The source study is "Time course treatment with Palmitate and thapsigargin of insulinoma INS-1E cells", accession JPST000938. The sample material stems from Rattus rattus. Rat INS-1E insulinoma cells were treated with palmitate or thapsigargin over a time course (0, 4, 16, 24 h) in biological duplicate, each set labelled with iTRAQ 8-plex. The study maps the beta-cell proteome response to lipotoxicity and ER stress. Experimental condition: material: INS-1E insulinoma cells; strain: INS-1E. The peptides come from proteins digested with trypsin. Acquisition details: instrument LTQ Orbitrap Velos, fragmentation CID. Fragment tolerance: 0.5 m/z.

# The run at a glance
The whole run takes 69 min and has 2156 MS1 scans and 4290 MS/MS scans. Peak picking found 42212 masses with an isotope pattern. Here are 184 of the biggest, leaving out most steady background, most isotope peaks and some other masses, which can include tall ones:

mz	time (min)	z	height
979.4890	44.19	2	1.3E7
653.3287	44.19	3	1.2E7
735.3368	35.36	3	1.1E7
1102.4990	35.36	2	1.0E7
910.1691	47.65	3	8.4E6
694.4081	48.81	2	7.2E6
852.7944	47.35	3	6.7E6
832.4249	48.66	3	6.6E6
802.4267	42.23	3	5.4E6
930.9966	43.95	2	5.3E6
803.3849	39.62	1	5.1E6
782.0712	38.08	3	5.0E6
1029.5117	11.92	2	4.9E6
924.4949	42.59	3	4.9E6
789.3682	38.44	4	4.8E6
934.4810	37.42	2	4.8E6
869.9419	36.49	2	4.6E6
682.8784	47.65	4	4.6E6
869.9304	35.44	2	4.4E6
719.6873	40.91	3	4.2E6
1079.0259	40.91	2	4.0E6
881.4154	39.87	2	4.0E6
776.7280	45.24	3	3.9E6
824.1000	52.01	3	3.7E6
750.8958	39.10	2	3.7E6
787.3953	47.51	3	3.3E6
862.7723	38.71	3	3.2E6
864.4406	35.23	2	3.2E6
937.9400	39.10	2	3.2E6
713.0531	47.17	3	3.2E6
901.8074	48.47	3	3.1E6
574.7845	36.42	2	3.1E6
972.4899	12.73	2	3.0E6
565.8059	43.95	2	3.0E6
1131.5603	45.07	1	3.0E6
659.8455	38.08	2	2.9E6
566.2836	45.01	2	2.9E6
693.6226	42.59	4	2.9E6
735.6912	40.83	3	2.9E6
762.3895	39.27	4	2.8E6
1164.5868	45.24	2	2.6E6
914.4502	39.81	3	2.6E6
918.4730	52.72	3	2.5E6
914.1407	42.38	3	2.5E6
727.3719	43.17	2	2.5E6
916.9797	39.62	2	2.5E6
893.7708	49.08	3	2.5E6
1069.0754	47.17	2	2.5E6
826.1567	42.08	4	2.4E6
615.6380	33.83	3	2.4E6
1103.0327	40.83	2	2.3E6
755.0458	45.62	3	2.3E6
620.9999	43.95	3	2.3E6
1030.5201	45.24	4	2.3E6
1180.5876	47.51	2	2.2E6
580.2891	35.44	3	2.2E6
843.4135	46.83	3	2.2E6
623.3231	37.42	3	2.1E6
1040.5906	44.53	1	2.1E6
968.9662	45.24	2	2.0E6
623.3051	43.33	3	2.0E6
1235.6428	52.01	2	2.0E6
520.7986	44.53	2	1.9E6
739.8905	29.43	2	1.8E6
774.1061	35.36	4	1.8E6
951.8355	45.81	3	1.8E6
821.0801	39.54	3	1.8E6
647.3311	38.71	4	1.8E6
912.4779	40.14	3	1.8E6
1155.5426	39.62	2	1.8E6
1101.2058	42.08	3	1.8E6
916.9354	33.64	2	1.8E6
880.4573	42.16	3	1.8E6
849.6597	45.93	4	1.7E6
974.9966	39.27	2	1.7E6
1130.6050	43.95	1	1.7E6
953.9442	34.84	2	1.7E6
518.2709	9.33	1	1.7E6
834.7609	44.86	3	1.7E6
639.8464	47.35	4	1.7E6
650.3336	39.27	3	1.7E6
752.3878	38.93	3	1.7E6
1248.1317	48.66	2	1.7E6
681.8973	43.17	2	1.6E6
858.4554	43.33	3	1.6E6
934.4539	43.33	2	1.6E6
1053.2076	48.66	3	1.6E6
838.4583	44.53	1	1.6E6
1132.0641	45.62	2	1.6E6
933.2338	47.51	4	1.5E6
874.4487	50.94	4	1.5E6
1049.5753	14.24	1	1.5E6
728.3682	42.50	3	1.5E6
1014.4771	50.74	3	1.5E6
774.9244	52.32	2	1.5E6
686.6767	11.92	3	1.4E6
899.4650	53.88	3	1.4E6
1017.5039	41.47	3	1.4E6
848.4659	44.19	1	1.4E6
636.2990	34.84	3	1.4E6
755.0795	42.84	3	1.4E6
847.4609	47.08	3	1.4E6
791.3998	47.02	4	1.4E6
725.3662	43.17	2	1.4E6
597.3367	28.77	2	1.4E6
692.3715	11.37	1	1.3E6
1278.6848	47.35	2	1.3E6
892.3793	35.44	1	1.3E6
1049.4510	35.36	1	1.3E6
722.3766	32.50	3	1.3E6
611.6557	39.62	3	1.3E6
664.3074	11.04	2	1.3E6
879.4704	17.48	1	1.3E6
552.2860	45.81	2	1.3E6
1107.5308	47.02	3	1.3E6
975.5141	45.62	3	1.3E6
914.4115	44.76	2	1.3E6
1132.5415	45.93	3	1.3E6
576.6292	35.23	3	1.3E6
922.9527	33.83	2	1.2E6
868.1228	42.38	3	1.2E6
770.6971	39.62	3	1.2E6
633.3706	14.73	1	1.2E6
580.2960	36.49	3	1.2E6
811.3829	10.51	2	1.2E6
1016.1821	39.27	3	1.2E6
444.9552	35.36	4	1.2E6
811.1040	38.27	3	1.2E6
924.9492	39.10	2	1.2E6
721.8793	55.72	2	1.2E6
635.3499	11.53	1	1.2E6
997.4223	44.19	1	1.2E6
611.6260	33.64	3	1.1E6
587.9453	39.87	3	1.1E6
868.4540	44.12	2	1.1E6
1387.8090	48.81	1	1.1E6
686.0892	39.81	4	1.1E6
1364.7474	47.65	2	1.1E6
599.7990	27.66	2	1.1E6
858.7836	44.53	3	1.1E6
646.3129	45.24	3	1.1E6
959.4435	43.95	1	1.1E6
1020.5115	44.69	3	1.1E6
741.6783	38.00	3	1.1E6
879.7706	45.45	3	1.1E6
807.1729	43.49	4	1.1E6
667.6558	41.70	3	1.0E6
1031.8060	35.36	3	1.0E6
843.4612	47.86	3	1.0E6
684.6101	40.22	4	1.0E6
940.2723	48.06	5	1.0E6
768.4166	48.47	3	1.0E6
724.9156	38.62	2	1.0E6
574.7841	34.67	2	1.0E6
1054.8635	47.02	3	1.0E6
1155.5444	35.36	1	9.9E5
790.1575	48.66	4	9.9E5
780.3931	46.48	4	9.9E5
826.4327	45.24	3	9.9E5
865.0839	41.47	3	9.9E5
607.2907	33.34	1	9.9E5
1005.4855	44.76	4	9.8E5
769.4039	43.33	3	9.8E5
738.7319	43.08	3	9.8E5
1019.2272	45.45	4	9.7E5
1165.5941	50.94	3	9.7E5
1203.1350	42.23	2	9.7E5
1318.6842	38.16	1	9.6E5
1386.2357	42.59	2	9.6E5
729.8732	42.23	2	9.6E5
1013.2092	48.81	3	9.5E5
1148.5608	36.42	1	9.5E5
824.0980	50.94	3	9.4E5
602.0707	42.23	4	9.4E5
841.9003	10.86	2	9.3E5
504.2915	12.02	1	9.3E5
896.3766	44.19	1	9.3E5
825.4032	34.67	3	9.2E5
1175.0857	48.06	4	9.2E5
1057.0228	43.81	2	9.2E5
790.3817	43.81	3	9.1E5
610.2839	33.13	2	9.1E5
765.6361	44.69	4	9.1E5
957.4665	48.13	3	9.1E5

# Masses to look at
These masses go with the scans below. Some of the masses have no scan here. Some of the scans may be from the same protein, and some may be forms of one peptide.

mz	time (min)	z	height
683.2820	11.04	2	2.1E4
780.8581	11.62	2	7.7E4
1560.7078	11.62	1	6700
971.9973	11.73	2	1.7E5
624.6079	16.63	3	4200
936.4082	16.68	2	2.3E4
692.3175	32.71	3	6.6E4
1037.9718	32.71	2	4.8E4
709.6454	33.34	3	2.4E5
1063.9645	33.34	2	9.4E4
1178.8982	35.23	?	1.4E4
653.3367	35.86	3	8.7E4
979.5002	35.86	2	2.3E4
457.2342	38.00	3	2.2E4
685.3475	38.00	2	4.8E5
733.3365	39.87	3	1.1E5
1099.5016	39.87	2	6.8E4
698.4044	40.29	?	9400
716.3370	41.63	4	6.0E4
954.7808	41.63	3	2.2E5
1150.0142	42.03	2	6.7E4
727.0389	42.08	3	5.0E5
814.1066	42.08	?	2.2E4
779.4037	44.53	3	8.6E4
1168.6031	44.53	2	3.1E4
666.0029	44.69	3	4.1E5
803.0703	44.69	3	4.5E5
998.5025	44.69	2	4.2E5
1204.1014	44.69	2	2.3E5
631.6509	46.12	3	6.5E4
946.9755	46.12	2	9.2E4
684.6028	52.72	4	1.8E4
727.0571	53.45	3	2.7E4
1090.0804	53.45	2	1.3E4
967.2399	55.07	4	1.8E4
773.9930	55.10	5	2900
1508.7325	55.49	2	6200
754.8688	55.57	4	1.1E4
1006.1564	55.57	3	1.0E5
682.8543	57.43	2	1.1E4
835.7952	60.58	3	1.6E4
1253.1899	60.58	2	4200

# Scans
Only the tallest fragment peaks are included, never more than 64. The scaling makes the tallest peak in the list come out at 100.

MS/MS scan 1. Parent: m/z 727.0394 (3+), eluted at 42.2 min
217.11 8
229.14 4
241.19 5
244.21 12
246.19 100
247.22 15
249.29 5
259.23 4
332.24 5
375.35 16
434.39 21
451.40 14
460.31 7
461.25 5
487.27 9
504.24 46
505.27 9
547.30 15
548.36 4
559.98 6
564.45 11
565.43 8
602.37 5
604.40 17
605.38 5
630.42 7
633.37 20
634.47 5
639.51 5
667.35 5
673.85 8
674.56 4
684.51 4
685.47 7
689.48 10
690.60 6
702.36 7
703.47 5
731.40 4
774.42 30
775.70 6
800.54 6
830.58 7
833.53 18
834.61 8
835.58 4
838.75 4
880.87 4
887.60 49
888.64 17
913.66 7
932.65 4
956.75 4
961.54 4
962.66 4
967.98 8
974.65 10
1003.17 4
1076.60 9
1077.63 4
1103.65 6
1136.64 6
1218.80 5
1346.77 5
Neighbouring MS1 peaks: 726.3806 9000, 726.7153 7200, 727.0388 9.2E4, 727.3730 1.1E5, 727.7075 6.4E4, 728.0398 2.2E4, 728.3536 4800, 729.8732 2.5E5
Ion assignments: 246.19 [y2] | 375.35 [y3] | 504.24 [y4] | 633.37 [y5] | 833.53 [y7] | 961.54 [y8] | 1076.60 [y9] | 434.39 [b1] | 547.30 [b2] | 604.40 [b3] | 887.60 [b6] | 974.65 [b7] | 1103.65 [b8] | 1218.80 [b9] | 1346.77 [b10] | 673.85 [b10^2+] | 1003.17 [b16^2+] | 229.14 [y2-NH3] | 487.27 [y4-NH3] | 702.36 [y6-H2O] | 689.48 [a4] | 774.42 [b5 or b12^2+] | 505.27 [y4 M+1] | 548.36 [b2 M+1] | 605.38 [b3 M+1] | 634.47 [y5 M+1] | 834.61 [y7 M+1] | 888.64 [b6 M+1] | 1077.63 [y9 M+1]
Possible sequences: {"[+304.2054]-ELGLGLSEDQISEEEAR": "99%"}

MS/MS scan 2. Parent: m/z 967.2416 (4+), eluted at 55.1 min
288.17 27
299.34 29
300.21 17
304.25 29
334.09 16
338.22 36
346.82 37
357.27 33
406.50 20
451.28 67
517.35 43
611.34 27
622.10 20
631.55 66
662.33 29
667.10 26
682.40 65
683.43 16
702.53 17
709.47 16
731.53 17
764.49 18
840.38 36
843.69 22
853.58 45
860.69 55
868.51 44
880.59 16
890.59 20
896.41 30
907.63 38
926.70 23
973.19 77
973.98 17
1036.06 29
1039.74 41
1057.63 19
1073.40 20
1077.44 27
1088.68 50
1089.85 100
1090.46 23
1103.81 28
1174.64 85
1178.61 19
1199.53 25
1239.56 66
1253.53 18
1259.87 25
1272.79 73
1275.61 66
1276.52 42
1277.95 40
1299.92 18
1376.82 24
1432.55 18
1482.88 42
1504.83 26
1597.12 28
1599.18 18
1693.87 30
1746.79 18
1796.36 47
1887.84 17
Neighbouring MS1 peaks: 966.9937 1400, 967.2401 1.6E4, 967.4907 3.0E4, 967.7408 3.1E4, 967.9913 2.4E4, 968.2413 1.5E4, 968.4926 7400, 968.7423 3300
Ion assignments: 451.28 [y1] | 611.34 [y2] | 682.40 [y3] | 406.50 [y4^2+] | 1073.40 [y6] | 1174.64 [y7] | 1275.61 [y8] | 1036.06 [y15^2+] | 517.35 [b2] | 731.53 [b4] | 860.69 [b5] | 1088.68 [b7] | 1597.12 [b12] | 683.43 [y3 M+1] | 1276.52 [y8 M+1]
Possible sequences: {"[+304.2054]-VIITEIDPINALQAAM[+15.9949]EGYEVTTM[+15.9949]DEAC[+57.0215]K[+304.2054]": "99%"}

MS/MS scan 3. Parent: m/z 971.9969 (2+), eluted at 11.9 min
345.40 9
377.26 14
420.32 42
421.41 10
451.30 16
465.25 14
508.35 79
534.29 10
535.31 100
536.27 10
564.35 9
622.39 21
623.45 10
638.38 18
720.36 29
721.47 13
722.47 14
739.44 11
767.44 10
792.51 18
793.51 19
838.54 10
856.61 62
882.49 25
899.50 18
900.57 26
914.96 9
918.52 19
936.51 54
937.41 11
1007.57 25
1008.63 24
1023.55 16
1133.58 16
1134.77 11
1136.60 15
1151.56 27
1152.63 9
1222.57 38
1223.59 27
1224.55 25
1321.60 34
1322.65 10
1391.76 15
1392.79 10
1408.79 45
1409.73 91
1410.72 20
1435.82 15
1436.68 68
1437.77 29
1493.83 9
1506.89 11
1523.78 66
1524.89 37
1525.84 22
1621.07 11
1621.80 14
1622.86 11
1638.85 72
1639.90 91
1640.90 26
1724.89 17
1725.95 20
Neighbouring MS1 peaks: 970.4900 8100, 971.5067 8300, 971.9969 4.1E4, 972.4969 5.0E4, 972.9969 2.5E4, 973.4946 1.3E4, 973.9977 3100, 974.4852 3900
Ion assignments: nothing assigned
Possible sequences: none found

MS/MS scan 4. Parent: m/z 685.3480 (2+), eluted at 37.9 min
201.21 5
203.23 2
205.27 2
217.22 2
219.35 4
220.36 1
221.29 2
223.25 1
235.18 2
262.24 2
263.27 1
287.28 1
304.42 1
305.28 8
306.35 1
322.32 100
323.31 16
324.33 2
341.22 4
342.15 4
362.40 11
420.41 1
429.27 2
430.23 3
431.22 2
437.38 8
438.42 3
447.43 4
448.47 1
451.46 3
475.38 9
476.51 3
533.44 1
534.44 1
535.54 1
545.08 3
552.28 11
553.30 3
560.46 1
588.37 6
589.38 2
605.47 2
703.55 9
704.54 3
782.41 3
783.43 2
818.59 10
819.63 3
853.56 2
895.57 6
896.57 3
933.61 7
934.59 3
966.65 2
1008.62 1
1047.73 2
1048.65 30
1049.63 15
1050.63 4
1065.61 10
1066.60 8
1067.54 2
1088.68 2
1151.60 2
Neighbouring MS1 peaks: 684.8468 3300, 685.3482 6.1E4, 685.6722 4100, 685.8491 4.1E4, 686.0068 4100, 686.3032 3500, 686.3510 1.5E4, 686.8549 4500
Ion assignments: 322.32 [y2] | 437.38 [y3] | 552.28 [y4] | 782.41 [y6] | 895.57 [y7] | 362.40 [b1] | 475.38 [b2] | 588.37 [b3] | 703.55 [b4] | 818.59 [b5] | 933.61 [b6] | 1048.65 [b7] | 305.28 [y2-NH3] | 447.43 [a2] | 438.42 [y3 M+1] | 476.51 [b2 M+1] | 553.30 [y4 M+1] | 589.38 [b3 M+1] | 704.54 [b4 M+1] | 783.43 [y6 M+1] | 819.63 [b5 M+1] | 896.57 [y7 M+1] | 934.59 [b6 M+1] | 1049.63 [b7 M+1]
Possible sequences: {"[+304.2054]-GIIDDDDFR": "99%"}

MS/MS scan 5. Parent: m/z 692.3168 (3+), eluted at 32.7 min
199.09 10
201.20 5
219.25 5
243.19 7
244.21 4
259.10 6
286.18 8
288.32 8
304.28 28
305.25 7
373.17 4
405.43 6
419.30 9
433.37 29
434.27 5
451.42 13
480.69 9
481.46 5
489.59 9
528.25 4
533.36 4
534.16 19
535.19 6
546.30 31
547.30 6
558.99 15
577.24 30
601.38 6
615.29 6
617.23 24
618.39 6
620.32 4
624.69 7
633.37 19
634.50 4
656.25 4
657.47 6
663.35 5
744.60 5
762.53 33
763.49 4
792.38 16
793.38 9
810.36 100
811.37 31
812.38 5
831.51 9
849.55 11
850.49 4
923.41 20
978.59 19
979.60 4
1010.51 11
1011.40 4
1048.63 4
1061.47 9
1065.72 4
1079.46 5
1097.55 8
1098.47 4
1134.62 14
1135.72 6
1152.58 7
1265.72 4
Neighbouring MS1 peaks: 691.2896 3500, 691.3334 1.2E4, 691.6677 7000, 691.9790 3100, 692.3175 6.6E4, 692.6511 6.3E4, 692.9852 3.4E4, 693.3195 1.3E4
Ion assignments: 304.28 [y2] | 419.30 [y3] | 534.16 [y4] | 810.36 [y6] | 923.41 [y7] | 1010.51 [y8] | 1097.55 [y9] | 657.47 [y11^2+] | 433.37 [b1] | 546.30 [b2] | 762.53 [b4] | 849.55 [b5] | 978.59 [b6] | 1065.72 [b7] | 533.36 [b7^2+] | 1152.58 [b8] | 577.24 [b8^2+] | 1265.72 [b9] | 286.18 [y2-H2O] | 663.35 [y5-H2O] | 792.38 [y6-H2O] | 744.60 [b4-H2O] | 831.51 [b5-H2O] | 1048.63 [b7-NH3] | 1134.62 [b8-H2O] | 405.43 [a1] | 633.37 [b9^2+ or b3] | 434.27 [b1 M+1] | 535.19 [y4 M+1] | 547.30 [b2 M+1] | 763.49 [b4 M+1] | 811.37 [y6 M+1] | 850.49 [b5 M+1] | 979.60 [b6 M+1] | 1011.40 [y8 M+1] | 1098.47 [y9 M+1] | 1135.72 [b8-H2O M+1]
Possible sequences: {"[+304.2054]-QLSESESSLEM[+15.9949]DDER": "99%"}

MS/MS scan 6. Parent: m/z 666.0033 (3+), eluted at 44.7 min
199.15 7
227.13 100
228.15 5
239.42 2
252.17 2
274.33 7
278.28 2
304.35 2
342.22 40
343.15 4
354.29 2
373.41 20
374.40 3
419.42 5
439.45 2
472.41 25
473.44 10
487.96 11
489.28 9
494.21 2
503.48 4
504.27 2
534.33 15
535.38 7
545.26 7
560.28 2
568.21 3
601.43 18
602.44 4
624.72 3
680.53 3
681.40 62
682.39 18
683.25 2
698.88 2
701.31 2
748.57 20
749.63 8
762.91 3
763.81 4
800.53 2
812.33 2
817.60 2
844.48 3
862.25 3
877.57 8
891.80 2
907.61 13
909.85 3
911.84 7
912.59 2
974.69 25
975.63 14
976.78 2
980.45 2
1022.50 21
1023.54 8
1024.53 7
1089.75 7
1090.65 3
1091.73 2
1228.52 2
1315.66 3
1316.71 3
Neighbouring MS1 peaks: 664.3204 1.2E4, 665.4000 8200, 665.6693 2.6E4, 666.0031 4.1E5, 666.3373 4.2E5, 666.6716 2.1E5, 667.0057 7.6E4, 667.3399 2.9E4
Ion assignments: 274.33 [y2] | 373.41 [y3] | 472.41 [y4] | 601.43 [y5] | 748.57 [y6] | 877.57 [y7] | 439.45 [y7^2+] | 974.69 [y8] | 487.96 [y8^2+] | 1089.75 [y9] | 545.26 [y9^2+] | 1315.66 [y11] | 419.42 [b1] | 534.33 [b2] | 681.40 [b3] | 907.61 [b5] | 1022.50 [b6] | 560.28 [b7^2+] | 762.91 [b10^2+] | 862.25 [b12^2+] | 374.40 [y3 M+1] | 473.44 [y4 M+1] | 535.38 [b2 M+1] | 602.44 [y5 M+1] | 682.39 [b3 M+1] | 749.63 [y6 M+1] | 975.63 [y8 M+1] | 1023.54 [b6 M+1] | 1090.65 [y9 M+1]
Possible sequences: {"[+304.2054]-NDFPEDPEFEVVVR": "99%"}

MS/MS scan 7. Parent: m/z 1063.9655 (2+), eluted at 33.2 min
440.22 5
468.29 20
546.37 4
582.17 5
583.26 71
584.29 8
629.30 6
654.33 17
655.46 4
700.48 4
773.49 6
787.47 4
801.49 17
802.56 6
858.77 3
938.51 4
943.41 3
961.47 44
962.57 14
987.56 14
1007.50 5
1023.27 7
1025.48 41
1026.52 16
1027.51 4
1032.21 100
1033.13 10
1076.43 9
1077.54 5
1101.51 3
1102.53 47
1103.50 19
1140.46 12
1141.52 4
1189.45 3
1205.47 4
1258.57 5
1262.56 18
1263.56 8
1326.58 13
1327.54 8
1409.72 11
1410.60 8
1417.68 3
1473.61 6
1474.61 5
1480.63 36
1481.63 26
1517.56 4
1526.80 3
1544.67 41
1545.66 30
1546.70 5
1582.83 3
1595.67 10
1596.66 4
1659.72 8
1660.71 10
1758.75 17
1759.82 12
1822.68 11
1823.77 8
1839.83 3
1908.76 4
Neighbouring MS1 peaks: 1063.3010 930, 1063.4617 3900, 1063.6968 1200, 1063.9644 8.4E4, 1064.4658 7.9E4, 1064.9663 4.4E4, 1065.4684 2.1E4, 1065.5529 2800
Ion assignments: 546.37 [y5] | 938.51 [y9] | 1025.48 [y10] | 1140.46 [y11] | 1326.58 [y13] | 1473.61 [y14] | 1544.67 [y15] | 1659.72 [y16] | 468.29 [b1] | 583.26 [b2] | 654.33 [b3] | 801.49 [b4] | 987.56 [b6] | 1102.53 [b7] | 1189.45 [b8] | 1007.50 [y10-H2O] | 1258.57 [b9-H2O] | 1417.68 [b11-NH3] | 440.22 [a1] | 773.49 [a4] | 584.29 [b2 M+1] | 655.46 [b3 M+1] | 802.56 [b4 M+1] | 1026.52 [y10 M+1] | 1103.50 [b7 M+1] | 1141.52 [y11 M+1] | 1327.54 [y13 M+1] | 1474.61 [y14 M+1] | 1545.66 [y15 M+1] | 1660.71 [y16 M+1]
Possible sequences: {"[+304.2054]-YDAFGEDSSSAM[+15.9949]GAENR": "99%"}

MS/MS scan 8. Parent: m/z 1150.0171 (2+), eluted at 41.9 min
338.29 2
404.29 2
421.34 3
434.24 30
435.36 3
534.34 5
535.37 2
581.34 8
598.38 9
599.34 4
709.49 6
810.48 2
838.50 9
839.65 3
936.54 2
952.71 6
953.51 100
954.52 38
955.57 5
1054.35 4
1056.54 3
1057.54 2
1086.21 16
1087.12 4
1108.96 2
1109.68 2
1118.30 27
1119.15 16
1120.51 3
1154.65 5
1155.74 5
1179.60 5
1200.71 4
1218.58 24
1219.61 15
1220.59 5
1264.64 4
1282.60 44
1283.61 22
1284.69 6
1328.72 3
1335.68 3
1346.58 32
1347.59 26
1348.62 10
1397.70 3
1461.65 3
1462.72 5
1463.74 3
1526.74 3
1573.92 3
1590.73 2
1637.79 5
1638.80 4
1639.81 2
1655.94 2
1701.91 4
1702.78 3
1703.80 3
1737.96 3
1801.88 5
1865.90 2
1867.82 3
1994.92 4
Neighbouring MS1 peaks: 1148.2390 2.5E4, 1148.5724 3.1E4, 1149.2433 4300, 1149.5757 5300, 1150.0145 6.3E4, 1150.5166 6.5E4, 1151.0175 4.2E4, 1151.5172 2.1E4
Ion assignments: 338.29 [y2] | 598.38 [y4] | 1120.51 [y8] | 1346.58 [y10] | 1461.65 [y11] | 1590.73 [y12] | 1865.90 [y14] | 434.24 [b1] | 709.49 [b3] | 838.50 [b4] | 953.51 [b5] | 1179.60 [b7] | 1701.91 [b11] | 1328.72 [y10-H2O] | 936.54 [b5-NH3] | 810.48 [a4] | 435.36 [b1 M+1] | 599.34 [y4 M+1] | 839.65 [b4 M+1] | 954.52 [b5 M+1] | 1347.59 [y10 M+1] | 1702.78 [b11 M+1]
Possible sequences: {"[+304.2054]-EFQEDPEM[+31.9898]LMDLM[+15.9949]YR": "50%", "[+304.2054]-EFQEDPEMLM[+31.9898]DLM[+15.9949]YR": "35%", "anything else": "15%"}
The fragments leave the site open.

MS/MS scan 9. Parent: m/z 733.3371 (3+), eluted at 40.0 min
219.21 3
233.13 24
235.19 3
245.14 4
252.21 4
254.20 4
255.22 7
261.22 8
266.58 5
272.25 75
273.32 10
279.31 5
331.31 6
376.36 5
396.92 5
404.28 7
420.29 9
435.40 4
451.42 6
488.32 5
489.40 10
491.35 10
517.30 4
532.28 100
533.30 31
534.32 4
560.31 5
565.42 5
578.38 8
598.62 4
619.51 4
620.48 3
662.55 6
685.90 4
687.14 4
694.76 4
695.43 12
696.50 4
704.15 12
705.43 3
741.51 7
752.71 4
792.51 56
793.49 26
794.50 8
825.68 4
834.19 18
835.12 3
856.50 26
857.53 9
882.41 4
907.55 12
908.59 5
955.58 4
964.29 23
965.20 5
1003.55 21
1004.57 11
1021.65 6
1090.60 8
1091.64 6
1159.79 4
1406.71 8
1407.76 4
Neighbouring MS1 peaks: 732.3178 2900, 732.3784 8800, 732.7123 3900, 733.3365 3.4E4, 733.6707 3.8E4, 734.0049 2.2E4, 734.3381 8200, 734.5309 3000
Ion assignments: 272.25 [y2] | 435.40 [y3] | 532.28 [y4] | 695.43 [y5] | 792.51 [y6] | 396.92 [y6^2+] | 907.55 [y7] | 1021.65 [y8] | 420.29 [b1] | 491.35 [b2] | 578.38 [b3] | 741.51 [b4] | 856.50 [b5] | 1003.55 [b6] | 1090.60 [b7] | 1406.71 [b10] | 704.15 [b10^2+] | 834.19 [b12^2+] | 882.41 [b13^2+] | 964.29 [b14^2+] | 254.20 [y2-H2O] | 255.22 [y2-NH3] | 560.31 [b3-H2O] | 533.30 [y4 M+1] | 696.50 [y5 M+1] | 793.49 [y6 M+1] | 857.53 [b5 M+1] | 908.59 [y7 M+1] | 1004.57 [b6 M+1] | 1091.64 [b7 M+1] | 1407.76 [b10 M+1]
Possible sequences: {"[+304.2054]-DASYDFSSNDPYPYPR": "99%"}

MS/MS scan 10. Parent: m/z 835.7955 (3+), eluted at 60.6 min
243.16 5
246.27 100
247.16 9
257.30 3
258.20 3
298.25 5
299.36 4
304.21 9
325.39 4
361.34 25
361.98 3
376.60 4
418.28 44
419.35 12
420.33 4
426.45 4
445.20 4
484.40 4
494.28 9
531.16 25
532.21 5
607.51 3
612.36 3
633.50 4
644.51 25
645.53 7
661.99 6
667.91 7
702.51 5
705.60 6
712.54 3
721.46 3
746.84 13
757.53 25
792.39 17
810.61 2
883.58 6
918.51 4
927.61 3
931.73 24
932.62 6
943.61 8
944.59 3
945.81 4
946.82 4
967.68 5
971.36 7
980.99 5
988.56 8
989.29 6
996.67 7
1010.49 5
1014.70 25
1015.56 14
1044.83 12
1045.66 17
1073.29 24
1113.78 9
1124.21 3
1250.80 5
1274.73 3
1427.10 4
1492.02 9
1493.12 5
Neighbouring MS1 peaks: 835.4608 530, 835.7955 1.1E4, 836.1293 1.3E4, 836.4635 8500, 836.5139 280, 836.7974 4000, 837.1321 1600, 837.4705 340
Ion assignments: 246.27 [y2] | 361.34 [y3] | 418.28 [y4] | 644.51 [y6] | 757.53 [y7] | 943.61 [y9] | 1014.70 [y10] | 1113.78 [y11] | 705.60 [b4] | 1250.80 [b9] | 1492.02 [b12] | 746.84 [b12^2+] | 931.73 [b16^2+] | 1044.83 [b18^2+] | 1073.29 [b19^2+] | 810.61 [y8-H2O] | 996.67 [y10-H2O] | 419.35 [y4 M+1] | 645.53 [y6 M+1] | 944.59 [y9 M+1] | 1015.56 [y10 M+1] | 1493.12 [b12 M+1]
Possible sequences: {"[+304.2054]-VLSTSTDLEAAVADALLLGDAR": "99%"}

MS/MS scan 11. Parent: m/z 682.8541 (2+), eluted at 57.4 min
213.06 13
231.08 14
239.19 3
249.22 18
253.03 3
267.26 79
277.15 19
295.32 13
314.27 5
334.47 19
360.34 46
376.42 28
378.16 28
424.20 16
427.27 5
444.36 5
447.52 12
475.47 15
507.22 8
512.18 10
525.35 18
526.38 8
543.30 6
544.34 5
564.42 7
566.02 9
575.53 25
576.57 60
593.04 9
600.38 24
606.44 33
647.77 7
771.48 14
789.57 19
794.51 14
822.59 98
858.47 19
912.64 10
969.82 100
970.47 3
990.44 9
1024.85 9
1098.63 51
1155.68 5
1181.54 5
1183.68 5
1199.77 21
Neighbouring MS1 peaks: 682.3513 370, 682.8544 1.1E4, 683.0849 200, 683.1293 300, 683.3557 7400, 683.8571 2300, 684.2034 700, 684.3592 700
Ion assignments: 267.26 [y2] | 543.30 [y4] | 789.57 [y6] | 376.42 [b1] | 447.52 [b2] | 576.57 [b3] | 822.59 [b5] | 969.82 [b6] | 1098.63 [b7] | 1199.77 [b8] | 249.22 [y2-H2O] | 525.35 [y4-H2O] | 771.48 [y6-H2O] | 526.38 [y4-H2O M+1]
Possible sequences: {"[+304.2054]-AAEVFFETF": "99%"}

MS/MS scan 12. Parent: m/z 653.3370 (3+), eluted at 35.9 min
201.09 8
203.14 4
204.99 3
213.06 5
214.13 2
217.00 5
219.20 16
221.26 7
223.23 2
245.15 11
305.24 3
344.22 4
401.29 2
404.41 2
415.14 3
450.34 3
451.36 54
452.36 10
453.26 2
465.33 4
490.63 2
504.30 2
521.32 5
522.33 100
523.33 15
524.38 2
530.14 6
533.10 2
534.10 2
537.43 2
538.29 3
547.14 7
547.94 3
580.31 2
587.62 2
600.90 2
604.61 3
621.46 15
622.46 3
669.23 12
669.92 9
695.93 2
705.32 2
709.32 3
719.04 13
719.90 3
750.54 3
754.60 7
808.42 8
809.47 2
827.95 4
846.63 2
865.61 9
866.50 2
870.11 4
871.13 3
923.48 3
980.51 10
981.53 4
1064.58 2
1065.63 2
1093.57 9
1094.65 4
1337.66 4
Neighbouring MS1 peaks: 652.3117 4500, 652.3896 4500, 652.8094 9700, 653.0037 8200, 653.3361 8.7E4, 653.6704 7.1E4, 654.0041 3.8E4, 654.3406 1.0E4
Ion assignments: 451.36 [y1] | 522.33 [y2] | 621.46 [y3] | 750.54 [y4] | 865.61 [y5] | 465.33 [b1] | 580.31 [b2] | 709.32 [b3] | 808.42 [b4] | 923.48 [b5] | 980.51 [b6] | 1093.57 [b7] | 1337.66 [b9] | 669.23 [b9^2+] | 719.04 [b10^2+] | 754.60 [b11^2+] | 538.29 [b7-H2O^2+] | 452.36 [y1 M+1] | 523.33 [y2 M+1] | 622.46 [y3 M+1] | 809.47 [b4 M+1] | 866.50 [y5 M+1] | 981.53 [b6 M+1] | 1094.65 [b7 M+1]
Possible sequences: {"[+304.2054]-C[+57.0215]DEVDGIDEVAK[+304.2054]": "99%"}

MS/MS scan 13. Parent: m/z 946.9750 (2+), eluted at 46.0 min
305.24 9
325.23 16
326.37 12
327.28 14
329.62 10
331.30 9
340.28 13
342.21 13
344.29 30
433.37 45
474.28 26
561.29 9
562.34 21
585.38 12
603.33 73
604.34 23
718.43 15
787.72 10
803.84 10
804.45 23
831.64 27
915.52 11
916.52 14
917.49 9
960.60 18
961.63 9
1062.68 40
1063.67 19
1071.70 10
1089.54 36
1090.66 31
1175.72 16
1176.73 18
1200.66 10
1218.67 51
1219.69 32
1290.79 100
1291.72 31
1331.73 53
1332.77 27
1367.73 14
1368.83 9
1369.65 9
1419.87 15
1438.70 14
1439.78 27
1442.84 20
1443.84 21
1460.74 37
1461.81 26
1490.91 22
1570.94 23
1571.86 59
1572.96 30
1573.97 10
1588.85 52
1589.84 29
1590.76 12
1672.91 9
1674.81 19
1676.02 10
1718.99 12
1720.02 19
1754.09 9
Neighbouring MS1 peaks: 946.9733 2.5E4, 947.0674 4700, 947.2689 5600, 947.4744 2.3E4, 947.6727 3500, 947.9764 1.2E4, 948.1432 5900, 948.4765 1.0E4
Ion assignments: 474.28 [y4] | 603.33 [y5] | 718.43 [y6] | 831.64 [y7] | 960.60 [y8] | 1089.54 [y9] | 1218.67 [y10] | 1331.73 [y11] | 1460.74 [y12] | 433.37 [b1] | 562.34 [b2] | 804.45 [b4] | 1062.68 [b6] | 1175.72 [b7] | 1290.79 [b8] | 1419.87 [b9] | 1490.91 [b10] | 1718.99 [b12] | 585.38 [y5-H2O] | 1200.66 [y10-H2O] | 1442.84 [y12-H2O] | 1443.84 [y12-NH3] | 915.52 [b5-H2O] | 916.52 [b5-NH3] | 1571.86 [b11-H2O] | 604.34 [y5 M+1] | 917.49 [b5-NH3 M+1] | 961.63 [y8 M+1] | 1063.67 [b6 M+1] | 1090.66 [y9 M+1] | 1219.69 [y10 M+1] | 1291.72 [b8 M+1] | 1332.77 [y11 M+1] | 1461.81 [y12 M+1] | 1572.96 [b11-H2O M+1]
Possible sequences: {"[+304.2054]-QELEEELDEAVER": "99%"}

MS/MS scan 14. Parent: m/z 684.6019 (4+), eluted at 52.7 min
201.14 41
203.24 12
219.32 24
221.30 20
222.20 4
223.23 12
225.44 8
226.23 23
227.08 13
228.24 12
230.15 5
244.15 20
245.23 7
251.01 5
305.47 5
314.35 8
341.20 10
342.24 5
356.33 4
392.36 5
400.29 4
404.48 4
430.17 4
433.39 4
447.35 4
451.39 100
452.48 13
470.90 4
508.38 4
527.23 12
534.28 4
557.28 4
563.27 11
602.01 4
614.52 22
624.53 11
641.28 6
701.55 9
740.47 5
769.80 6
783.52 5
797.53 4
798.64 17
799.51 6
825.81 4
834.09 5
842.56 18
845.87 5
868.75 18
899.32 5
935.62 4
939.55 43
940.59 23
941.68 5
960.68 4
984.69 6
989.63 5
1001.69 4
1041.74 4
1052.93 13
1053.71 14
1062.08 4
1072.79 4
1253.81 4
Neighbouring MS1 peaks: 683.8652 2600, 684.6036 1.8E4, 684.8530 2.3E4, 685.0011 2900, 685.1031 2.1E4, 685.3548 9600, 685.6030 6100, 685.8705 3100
Ion assignments: 451.39 [y1] | 226.23 [y1^2+] | 614.52 [y2] | 701.55 [y3] | 798.64 [y4] | 1041.74 [y6] | 842.56 [y12^2+] | 899.32 [y13^2+] | 624.53 [b3] | 868.75 [b5] | 939.55 [b6] | 433.39 [y1-H2O] | 960.68 [b15-H2O^2+] | 1052.93 [b17-H2O^2+ or b7] | 452.48 [y1 M+1] | 799.51 [y4 M+1] | 940.59 [b6 M+1]
Possible sequences: {"[+304.2054]-TAFDEAIAELDTLNED[-18.0106]SYK[+304.2054]": "10%", "[+304.2054]-TAFDEAIAELDTLNEDS[-18.0106]YK[+304.2054]": "10%", "[+304.2054]-TAFDEAIAELDT[-18.0106]LNEDSYK[+304.2054]": "10%", "anything else": "70%"}
The fragments leave the site open.

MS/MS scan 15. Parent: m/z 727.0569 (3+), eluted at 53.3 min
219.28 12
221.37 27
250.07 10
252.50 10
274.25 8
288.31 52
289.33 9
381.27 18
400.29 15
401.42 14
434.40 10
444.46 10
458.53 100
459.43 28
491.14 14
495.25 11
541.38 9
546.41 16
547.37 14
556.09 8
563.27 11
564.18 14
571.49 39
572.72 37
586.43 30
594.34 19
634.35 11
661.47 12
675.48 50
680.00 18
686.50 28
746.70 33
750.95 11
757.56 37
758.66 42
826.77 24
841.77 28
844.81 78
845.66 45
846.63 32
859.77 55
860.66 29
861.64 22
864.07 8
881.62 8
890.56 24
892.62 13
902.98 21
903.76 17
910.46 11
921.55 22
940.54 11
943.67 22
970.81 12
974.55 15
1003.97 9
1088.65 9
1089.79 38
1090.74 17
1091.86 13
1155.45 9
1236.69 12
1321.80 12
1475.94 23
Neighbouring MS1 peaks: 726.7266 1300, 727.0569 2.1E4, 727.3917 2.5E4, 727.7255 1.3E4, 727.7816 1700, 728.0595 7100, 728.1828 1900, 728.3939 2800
Ion assignments: 288.31 [y2] | 401.42 [y3] | 458.53 [y4] | 571.49 [y5] | 686.50 [y6] | 757.56 [y7] | 943.67 [y9] | 434.40 [b1] | 675.48 [b3] | 859.77 [b5] | 974.55 [b6] | 1089.79 [b7] | 1236.69 [b8] | 864.07 [y16-H2O^2+] | 459.43 [y4 M+1] | 860.66 [b5 M+1]
Possible sequences: {"[+304.2054]-ELQALDDM[+15.9949]VSADIGILR": "99%"}

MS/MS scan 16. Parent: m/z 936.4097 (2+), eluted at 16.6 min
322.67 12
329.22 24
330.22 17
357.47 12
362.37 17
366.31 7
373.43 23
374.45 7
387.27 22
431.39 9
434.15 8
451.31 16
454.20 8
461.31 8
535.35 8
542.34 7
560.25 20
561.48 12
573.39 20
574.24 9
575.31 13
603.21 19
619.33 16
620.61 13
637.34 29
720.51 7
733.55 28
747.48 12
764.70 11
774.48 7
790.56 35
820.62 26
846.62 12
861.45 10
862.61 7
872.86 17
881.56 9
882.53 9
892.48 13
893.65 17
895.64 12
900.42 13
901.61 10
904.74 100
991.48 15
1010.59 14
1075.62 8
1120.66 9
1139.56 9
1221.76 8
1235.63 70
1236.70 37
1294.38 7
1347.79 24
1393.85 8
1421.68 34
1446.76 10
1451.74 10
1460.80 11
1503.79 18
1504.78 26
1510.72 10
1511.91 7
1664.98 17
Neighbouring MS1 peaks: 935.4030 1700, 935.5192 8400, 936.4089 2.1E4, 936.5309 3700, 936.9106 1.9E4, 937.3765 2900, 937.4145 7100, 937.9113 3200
Ion assignments: 451.31 [y3] | 637.34 [y5] | 1139.56 [y9] | 1510.72 [y12] | 362.37 [b1] | 733.55 [b4] | 991.48 [b6] | 1120.66 [b7] | 1235.63 [b8] | 1421.68 [b10] | 434.15 [y3-NH3] | 619.33 [y5-H2O] | 1236.70 [b8 M+1] | 1511.91 [y12 M+1]
Possible sequences: {"[+304.2054]-GIEEEEEDGEM[+15.9949]RE": "99%"}

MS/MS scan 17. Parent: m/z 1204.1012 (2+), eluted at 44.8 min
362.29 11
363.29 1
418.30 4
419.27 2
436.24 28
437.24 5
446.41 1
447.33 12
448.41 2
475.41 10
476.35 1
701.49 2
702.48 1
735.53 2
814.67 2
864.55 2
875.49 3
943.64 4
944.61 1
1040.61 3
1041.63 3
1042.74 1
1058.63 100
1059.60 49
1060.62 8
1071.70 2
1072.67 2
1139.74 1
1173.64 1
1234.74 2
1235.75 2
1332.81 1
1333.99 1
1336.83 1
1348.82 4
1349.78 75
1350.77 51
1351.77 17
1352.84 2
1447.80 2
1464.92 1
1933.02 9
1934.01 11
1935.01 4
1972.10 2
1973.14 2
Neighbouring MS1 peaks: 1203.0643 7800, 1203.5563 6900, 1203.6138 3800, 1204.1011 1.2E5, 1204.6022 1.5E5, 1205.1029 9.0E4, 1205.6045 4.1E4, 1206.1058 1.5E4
Ion assignments: 436.24 [y4] | 735.53 [y7] | 864.55 [y8] | 1058.63 [y10] | 1933.02 [y17] | 362.29 [b1] | 475.41 [b2] | 701.49 [b4] | 814.67 [b5] | 943.64 [b6] | 1071.70 [b7] | 1234.74 [b8] | 1349.78 [b9] | 1972.10 [b15] | 418.30 [y4-H2O] | 1040.61 [y10-H2O] | 447.33 [a2] | 363.29 [b1 M+1] | 437.24 [y4 M+1] | 476.35 [b2 M+1] | 1059.60 [y10 M+1] | 1235.75 [b8 M+1] | 1350.77 [b9 M+1] | 1934.01 [y17 M+1] | 1973.14 [b15 M+1]
Possible sequences: {"[+304.2054]-GIPELEQYDPPELADSSSR": "99%"}

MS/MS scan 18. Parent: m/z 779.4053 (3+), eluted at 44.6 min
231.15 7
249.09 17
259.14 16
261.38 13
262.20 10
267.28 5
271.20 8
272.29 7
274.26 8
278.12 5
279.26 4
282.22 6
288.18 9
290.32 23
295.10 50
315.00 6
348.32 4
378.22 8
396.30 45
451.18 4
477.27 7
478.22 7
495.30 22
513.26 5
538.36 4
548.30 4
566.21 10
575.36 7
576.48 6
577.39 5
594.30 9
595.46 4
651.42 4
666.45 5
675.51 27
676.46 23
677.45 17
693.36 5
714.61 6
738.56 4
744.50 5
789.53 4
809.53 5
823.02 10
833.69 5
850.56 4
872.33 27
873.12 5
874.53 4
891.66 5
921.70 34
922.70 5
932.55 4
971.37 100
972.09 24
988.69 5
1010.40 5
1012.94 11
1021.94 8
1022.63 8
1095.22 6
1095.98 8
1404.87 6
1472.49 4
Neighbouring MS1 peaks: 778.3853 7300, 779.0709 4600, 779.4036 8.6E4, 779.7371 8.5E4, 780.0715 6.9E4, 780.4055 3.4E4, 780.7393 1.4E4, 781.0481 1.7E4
Ion assignments: 295.10 [y2] | 396.30 [y3] | 495.30 [y4] | 594.30 [y5] | 693.36 [y6] | 1404.87 [y12] | 274.26 [b2^2+] | 675.51 [b3] | 833.69 [b5] | 932.55 [b6] | 872.33 [b13^2+] | 921.70 [b14^2+] | 971.37 [b15^2+] | 1021.94 [b16^2+] | 1095.22 [b17^2+] | 378.22 [y3-H2O] | 477.27 [y4-H2O] | 744.50 [b4-H2O] | 595.46 [y5 M+1]
Possible sequences: {"[+304.2054]-ELQSAVPRDVEDVVVTM[+15.9949]E": "99%"}

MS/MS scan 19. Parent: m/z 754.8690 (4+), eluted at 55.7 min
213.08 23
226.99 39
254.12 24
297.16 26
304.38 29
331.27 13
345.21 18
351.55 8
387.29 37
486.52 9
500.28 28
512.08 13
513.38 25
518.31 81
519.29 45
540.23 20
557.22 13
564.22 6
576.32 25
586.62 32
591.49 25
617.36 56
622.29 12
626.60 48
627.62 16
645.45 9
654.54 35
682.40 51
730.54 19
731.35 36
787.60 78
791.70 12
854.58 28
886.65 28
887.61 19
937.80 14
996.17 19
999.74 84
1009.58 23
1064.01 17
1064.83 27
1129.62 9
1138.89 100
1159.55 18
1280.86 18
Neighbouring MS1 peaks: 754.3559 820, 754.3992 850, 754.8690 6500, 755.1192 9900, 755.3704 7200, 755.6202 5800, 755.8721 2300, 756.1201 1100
Ion assignments: 304.38 [y2] | 518.31 [y4] | 617.36 [y5] | 730.54 [y6] | 1009.58 [y17^2+] | 787.60 [b4] | 886.65 [b5] | 999.74 [b6] | 887.61 [b5 M+1]
Possible sequences: {"[+304.2054]-GDFYVIEYAAC[+57.0215]DATYNEIVTLER": "90%"}

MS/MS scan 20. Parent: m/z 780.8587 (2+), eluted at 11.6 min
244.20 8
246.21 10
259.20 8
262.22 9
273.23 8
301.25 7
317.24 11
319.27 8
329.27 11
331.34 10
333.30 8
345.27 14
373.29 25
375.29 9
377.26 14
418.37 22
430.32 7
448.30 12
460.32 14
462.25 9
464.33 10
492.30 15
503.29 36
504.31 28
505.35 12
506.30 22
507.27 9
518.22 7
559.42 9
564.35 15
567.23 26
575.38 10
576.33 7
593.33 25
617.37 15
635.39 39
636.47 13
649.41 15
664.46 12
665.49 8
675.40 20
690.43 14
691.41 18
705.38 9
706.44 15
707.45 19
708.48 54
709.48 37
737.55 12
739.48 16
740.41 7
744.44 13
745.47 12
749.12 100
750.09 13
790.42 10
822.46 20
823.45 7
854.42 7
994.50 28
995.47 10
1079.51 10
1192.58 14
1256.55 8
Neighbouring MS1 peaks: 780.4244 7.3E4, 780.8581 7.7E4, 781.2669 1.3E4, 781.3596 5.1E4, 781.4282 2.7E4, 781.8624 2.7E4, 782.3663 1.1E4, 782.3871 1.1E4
Ion assignments: 567.23 [y5] | 739.48 [y7] | 854.42 [y8] | 418.37 [b1] | 505.35 [b2] | 707.45 [b4] | 822.46 [b5] | 994.50 [b7] | 375.29 [y3-H2O] | 462.25 [y4-H2O] | 564.35 [a3] | 740.41 [y7 M+1] | 823.45 [b5 M+1] | 995.47 [b7 M+1]
Possible sequences: {"[+304.2054]-LSSDDGDSSAM[+15.9949]R": "90%"}

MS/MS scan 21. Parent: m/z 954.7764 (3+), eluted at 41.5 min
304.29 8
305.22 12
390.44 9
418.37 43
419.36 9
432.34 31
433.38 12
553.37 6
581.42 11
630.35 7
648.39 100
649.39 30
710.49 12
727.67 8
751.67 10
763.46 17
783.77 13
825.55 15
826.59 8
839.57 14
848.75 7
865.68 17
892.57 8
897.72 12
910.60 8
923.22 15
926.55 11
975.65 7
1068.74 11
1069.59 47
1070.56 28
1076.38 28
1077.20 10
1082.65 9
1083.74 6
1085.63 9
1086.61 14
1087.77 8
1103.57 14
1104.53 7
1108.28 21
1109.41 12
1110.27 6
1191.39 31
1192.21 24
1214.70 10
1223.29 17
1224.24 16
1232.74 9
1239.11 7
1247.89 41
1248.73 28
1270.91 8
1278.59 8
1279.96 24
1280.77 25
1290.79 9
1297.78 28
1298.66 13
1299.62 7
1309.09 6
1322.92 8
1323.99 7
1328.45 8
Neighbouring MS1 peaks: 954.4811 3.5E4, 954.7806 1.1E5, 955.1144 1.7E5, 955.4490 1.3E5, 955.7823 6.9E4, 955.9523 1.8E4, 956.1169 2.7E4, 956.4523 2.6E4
Ion assignments: 432.34 [y4] | 648.39 [y6] | 763.46 [y7] | 892.57 [y8] | 897.72 [y15^2+] | 1223.29 [y20^2+] | 418.37 [b1] | 581.42 [b2] | 710.49 [b3] | 839.57 [b4] | 1069.59 [b6] | 1297.78 [b8] | 727.67 [b9^2+] | 848.75 [b11^2+] | 1108.28 [b15^2+] | 630.35 [y6-H2O] | 1278.59 [y11-H2O] | 390.44 [a1] | 553.37 [a2] | 926.55 [a5] | 783.77 [y13^2+ or b10^2+] | 419.36 [b1 M+1] | 433.38 [y4 M+1] | 649.39 [y6 M+1] | 1070.56 [b6 M+1] | 1298.66 [b8 M+1]
Possible sequences: {"[+304.2054]-LYEEDDLDRLEQM[+15.9949]EDSEGTVR": "99%"}

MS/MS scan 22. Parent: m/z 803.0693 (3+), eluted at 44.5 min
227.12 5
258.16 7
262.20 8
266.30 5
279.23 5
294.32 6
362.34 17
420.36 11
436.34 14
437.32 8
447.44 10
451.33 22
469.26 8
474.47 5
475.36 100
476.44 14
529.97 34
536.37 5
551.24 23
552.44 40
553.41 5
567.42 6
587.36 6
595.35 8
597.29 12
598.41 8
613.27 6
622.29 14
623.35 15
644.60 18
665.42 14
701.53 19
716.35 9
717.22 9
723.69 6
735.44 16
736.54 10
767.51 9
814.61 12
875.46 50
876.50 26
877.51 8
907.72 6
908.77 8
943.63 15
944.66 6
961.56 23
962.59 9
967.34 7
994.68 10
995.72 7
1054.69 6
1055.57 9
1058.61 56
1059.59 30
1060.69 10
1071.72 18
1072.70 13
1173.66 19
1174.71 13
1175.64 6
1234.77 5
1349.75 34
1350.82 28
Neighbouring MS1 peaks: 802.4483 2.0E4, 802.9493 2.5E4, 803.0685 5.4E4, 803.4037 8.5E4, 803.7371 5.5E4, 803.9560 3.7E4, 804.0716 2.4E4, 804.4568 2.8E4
The same neutral mass as scan 17, in a different charge state and at about the same time. The peaks in common include scan 17's b5, b6, b7, b8, b9, y4, y7 and y10.
Ion assignments: 262.20 [y2] | 436.34 [y4] | 551.24 [y5] | 622.29 [y6] | 735.44 [y7] | 961.56 [y9] | 1058.61 [y10] | 529.97 [y10^2+] | 1173.66 [y11] | 587.36 [y11^2+] | 362.34 [b1] | 475.36 [b2] | 701.53 [b4] | 814.61 [b5] | 943.63 [b6] | 1071.72 [b7] | 536.37 [b7^2+] | 1234.77 [b8] | 1349.75 [b9] | 1054.69 [b7-NH3] | 447.44 [a2] | 476.44 [b2 M+1] | 736.54 [y7 M+1] | 944.66 [b6 M+1] | 962.59 [y9 M+1] | 1059.59 [y10 M+1] | 1072.70 [b7 M+1] | 1174.71 [y11 M+1] | 1350.82 [b9 M+1]
Possible sequences: {"[+304.2054]-GIPELEQYDPPELADSSSR": "99%"}

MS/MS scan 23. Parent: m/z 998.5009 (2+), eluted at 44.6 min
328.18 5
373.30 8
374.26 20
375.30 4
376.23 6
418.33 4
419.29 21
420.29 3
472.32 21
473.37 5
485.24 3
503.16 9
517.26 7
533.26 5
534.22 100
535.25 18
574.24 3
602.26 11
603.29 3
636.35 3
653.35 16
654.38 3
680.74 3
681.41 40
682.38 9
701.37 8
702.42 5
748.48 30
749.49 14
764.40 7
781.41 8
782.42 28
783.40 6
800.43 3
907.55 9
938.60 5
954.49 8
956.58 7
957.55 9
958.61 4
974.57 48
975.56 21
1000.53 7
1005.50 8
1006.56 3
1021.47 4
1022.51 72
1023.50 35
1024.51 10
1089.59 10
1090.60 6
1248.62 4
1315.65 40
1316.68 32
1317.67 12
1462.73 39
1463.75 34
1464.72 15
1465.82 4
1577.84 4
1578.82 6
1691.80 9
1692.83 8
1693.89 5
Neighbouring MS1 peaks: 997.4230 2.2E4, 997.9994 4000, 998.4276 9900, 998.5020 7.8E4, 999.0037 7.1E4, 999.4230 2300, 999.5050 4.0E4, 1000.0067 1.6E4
The same neutral mass as scan 6, at another charge and at about the same time. Shared peaks include scan 6's b5, b6, y3, y4, y6, y8, y9 and y11.
Ion assignments: 373.30 [y3] | 472.32 [y4] | 748.48 [y6] | 974.57 [y8] | 1089.59 [y9] | 1315.65 [y11] | 1462.73 [y12] | 1577.84 [y13] | 419.29 [b1] | 534.22 [b2] | 681.41 [b3] | 907.55 [b5] | 1022.51 [b6] | 1248.62 [b8] | 956.58 [y8-H2O] | 957.55 [y8-NH3] | 517.26 [b2-NH3] | 1005.50 [b6-NH3] | 653.35 [a3] | 420.29 [b1 M+1] | 473.37 [y4 M+1] | 535.25 [b2 M+1] | 682.38 [b3 M+1] | 749.49 [y6 M+1] | 958.61 [y8-NH3 M+1] | 975.56 [y8 M+1] | 1006.56 [b6-NH3 M+1] | 1023.50 [b6 M+1] | 1090.60 [y9 M+1] | 1316.68 [y11 M+1] | 1463.75 [y12 M+1]
Possible sequences: {"[+304.2054]-NDFPEDPEFEVVVR": "99%"}

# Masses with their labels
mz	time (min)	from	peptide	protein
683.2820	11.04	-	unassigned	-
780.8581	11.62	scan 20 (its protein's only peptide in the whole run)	[+304.2054]-LSSDDGDSSAM[+15.9949]R	Nipbl (rests on one peptide)
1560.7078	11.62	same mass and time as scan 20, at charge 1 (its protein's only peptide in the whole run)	[+304.2054]-LSSDDGDSSAM[+15.9949]R	Nipbl (rests on one peptide)
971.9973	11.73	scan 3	unassigned	-
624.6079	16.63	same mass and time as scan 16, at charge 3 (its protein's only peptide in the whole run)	[+304.2054]-GIEEEEEDGEM[+15.9949]RE	Small nuclear ribonucleoprotein F (A0A8I6G815) (rests on one peptide)
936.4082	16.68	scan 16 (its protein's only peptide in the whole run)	[+304.2054]-GIEEEEEDGEM[+15.9949]RE	Small nuclear ribonucleoprotein F (A0A8I6G815) (rests on one peptide)
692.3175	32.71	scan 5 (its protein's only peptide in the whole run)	[+304.2054]-QLSESESSLEM[+15.9949]DDER	Ccdc6 (rests on one peptide)
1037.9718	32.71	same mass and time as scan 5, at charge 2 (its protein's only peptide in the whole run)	[+304.2054]-QLSESESSLEM[+15.9949]DDER	Ccdc6 (rests on one peptide)
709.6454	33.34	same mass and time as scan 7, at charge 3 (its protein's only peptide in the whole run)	[+304.2054]-YDAFGEDSSSAM[+15.9949]GAENR	Nop58 (rests on one peptide)
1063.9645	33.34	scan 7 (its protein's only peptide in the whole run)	[+304.2054]-YDAFGEDSSSAM[+15.9949]GAENR	Nop58 (rests on one peptide)
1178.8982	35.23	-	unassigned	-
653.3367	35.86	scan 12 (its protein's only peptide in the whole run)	[+304.2054]-C[+57.0215]DEVDGIDEVAK[+304.2054]	Parp1 (rests on one peptide)
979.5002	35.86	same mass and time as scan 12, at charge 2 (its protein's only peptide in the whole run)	[+304.2054]-C[+57.0215]DEVDGIDEVAK[+304.2054]	Parp1 (rests on one peptide)
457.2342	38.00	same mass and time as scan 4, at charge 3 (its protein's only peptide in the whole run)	[+304.2054]-GIIDDDDFR	Tut7 (rests on one peptide)
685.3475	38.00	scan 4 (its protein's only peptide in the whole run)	[+304.2054]-GIIDDDDFR	Tut7 (rests on one peptide)
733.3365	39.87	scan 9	[+304.2054]-DASYDFSSNDPYPYPR	Pcsk2
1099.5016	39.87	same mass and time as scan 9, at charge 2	[+304.2054]-DASYDFSSNDPYPYPR	Pcsk2
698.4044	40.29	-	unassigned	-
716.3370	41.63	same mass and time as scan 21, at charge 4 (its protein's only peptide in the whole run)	[+304.2054]-LYEEDDLDRLEQM[+15.9949]EDSEGTVR	Ppfibp1 (rests on one peptide)
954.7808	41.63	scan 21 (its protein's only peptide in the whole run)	[+304.2054]-LYEEDDLDRLEQM[+15.9949]EDSEGTVR	Ppfibp1 (rests on one peptide)
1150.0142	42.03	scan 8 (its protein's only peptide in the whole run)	[+304.2054]-EFQEDPEM[+31.9898]LMDLM[+15.9949]YR (site uncertain)	Dock8 (rests on one peptide)
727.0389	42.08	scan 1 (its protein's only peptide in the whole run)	[+304.2054]-ELGLGLSEDQISEEEAR	Vezt (rests on one peptide)
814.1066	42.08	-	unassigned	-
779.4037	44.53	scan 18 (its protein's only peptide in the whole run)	[+304.2054]-ELQSAVPRDVEDVVVTM[+15.9949]E	Bysl (rests on one peptide)
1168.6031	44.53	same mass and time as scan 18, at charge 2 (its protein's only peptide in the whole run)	[+304.2054]-ELQSAVPRDVEDVVVTM[+15.9949]E	Bysl (rests on one peptide)
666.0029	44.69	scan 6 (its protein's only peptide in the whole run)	[+304.2054]-NDFPEDPEFEVVVR	Pi4k2a (rests on one peptide)
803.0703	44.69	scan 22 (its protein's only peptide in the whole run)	[+304.2054]-GIPELEQYDPPELADSSSR	Scyl1 (rests on one peptide)
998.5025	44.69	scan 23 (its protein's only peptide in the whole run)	[+304.2054]-NDFPEDPEFEVVVR	Pi4k2a (rests on one peptide)
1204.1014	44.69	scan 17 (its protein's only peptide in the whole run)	[+304.2054]-GIPELEQYDPPELADSSSR	Scyl1 (rests on one peptide)
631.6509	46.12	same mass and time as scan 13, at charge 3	[+304.2054]-QELEEELDEAVER	Pcsk2
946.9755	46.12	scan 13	[+304.2054]-QELEEELDEAVER	Pcsk2
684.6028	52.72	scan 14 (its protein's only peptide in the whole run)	[+304.2054]-TAFDEAIAELDTLNED[-18.0106]SYK[+304.2054] (only a guess)	Ywhaq, if the peptide is right (rests on one peptide)
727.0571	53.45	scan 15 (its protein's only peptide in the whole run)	[+304.2054]-ELQALDDM[+15.9949]VSADIGILR	Gorab (rests on one peptide)
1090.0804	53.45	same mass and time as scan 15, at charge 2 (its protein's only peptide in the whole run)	[+304.2054]-ELQALDDM[+15.9949]VSADIGILR	Gorab (rests on one peptide)
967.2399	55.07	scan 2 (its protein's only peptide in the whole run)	[+304.2054]-VIITEIDPINALQAAM[+15.9949]EGYEVTTM[+15.9949]DEAC[+57.0215]K[+304.2054]	Ahcy (rests on one peptide)
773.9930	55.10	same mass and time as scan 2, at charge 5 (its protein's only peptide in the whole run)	[+304.2054]-VIITEIDPINALQAAM[+15.9949]EGYEVTTM[+15.9949]DEAC[+57.0215]K[+304.2054]	Ahcy (rests on one peptide)
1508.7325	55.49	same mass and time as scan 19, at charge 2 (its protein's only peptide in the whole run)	[+304.2054]-GDFYVIEYAAC[+57.0215]DATYNEIVTLER	Fxr2 (rests on one peptide)
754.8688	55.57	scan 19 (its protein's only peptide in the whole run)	[+304.2054]-GDFYVIEYAAC[+57.0215]DATYNEIVTLER	Fxr2 (rests on one peptide)
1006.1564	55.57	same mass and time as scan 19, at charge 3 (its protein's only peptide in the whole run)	[+304.2054]-GDFYVIEYAAC[+57.0215]DATYNEIVTLER	Fxr2 (rests on one peptide)
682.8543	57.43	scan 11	[+304.2054]-AAEVFFETF	Actr1b
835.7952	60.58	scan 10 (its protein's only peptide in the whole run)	[+304.2054]-VLSTSTDLEAAVADALLLGDAR	Clasp1 (rests on one peptide)
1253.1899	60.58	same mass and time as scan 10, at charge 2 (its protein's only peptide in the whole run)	[+304.2054]-VLSTSTDLEAAVADALLLGDAR	Clasp1 (rests on one peptide)

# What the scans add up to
- Scans 9 and 13: 2 peptides of Neuroendocrine convertase 2 (Pcsk2, P28841, Rattus norvegicus). These scans cover residues 183-198 and 616-628 of its 637 residues.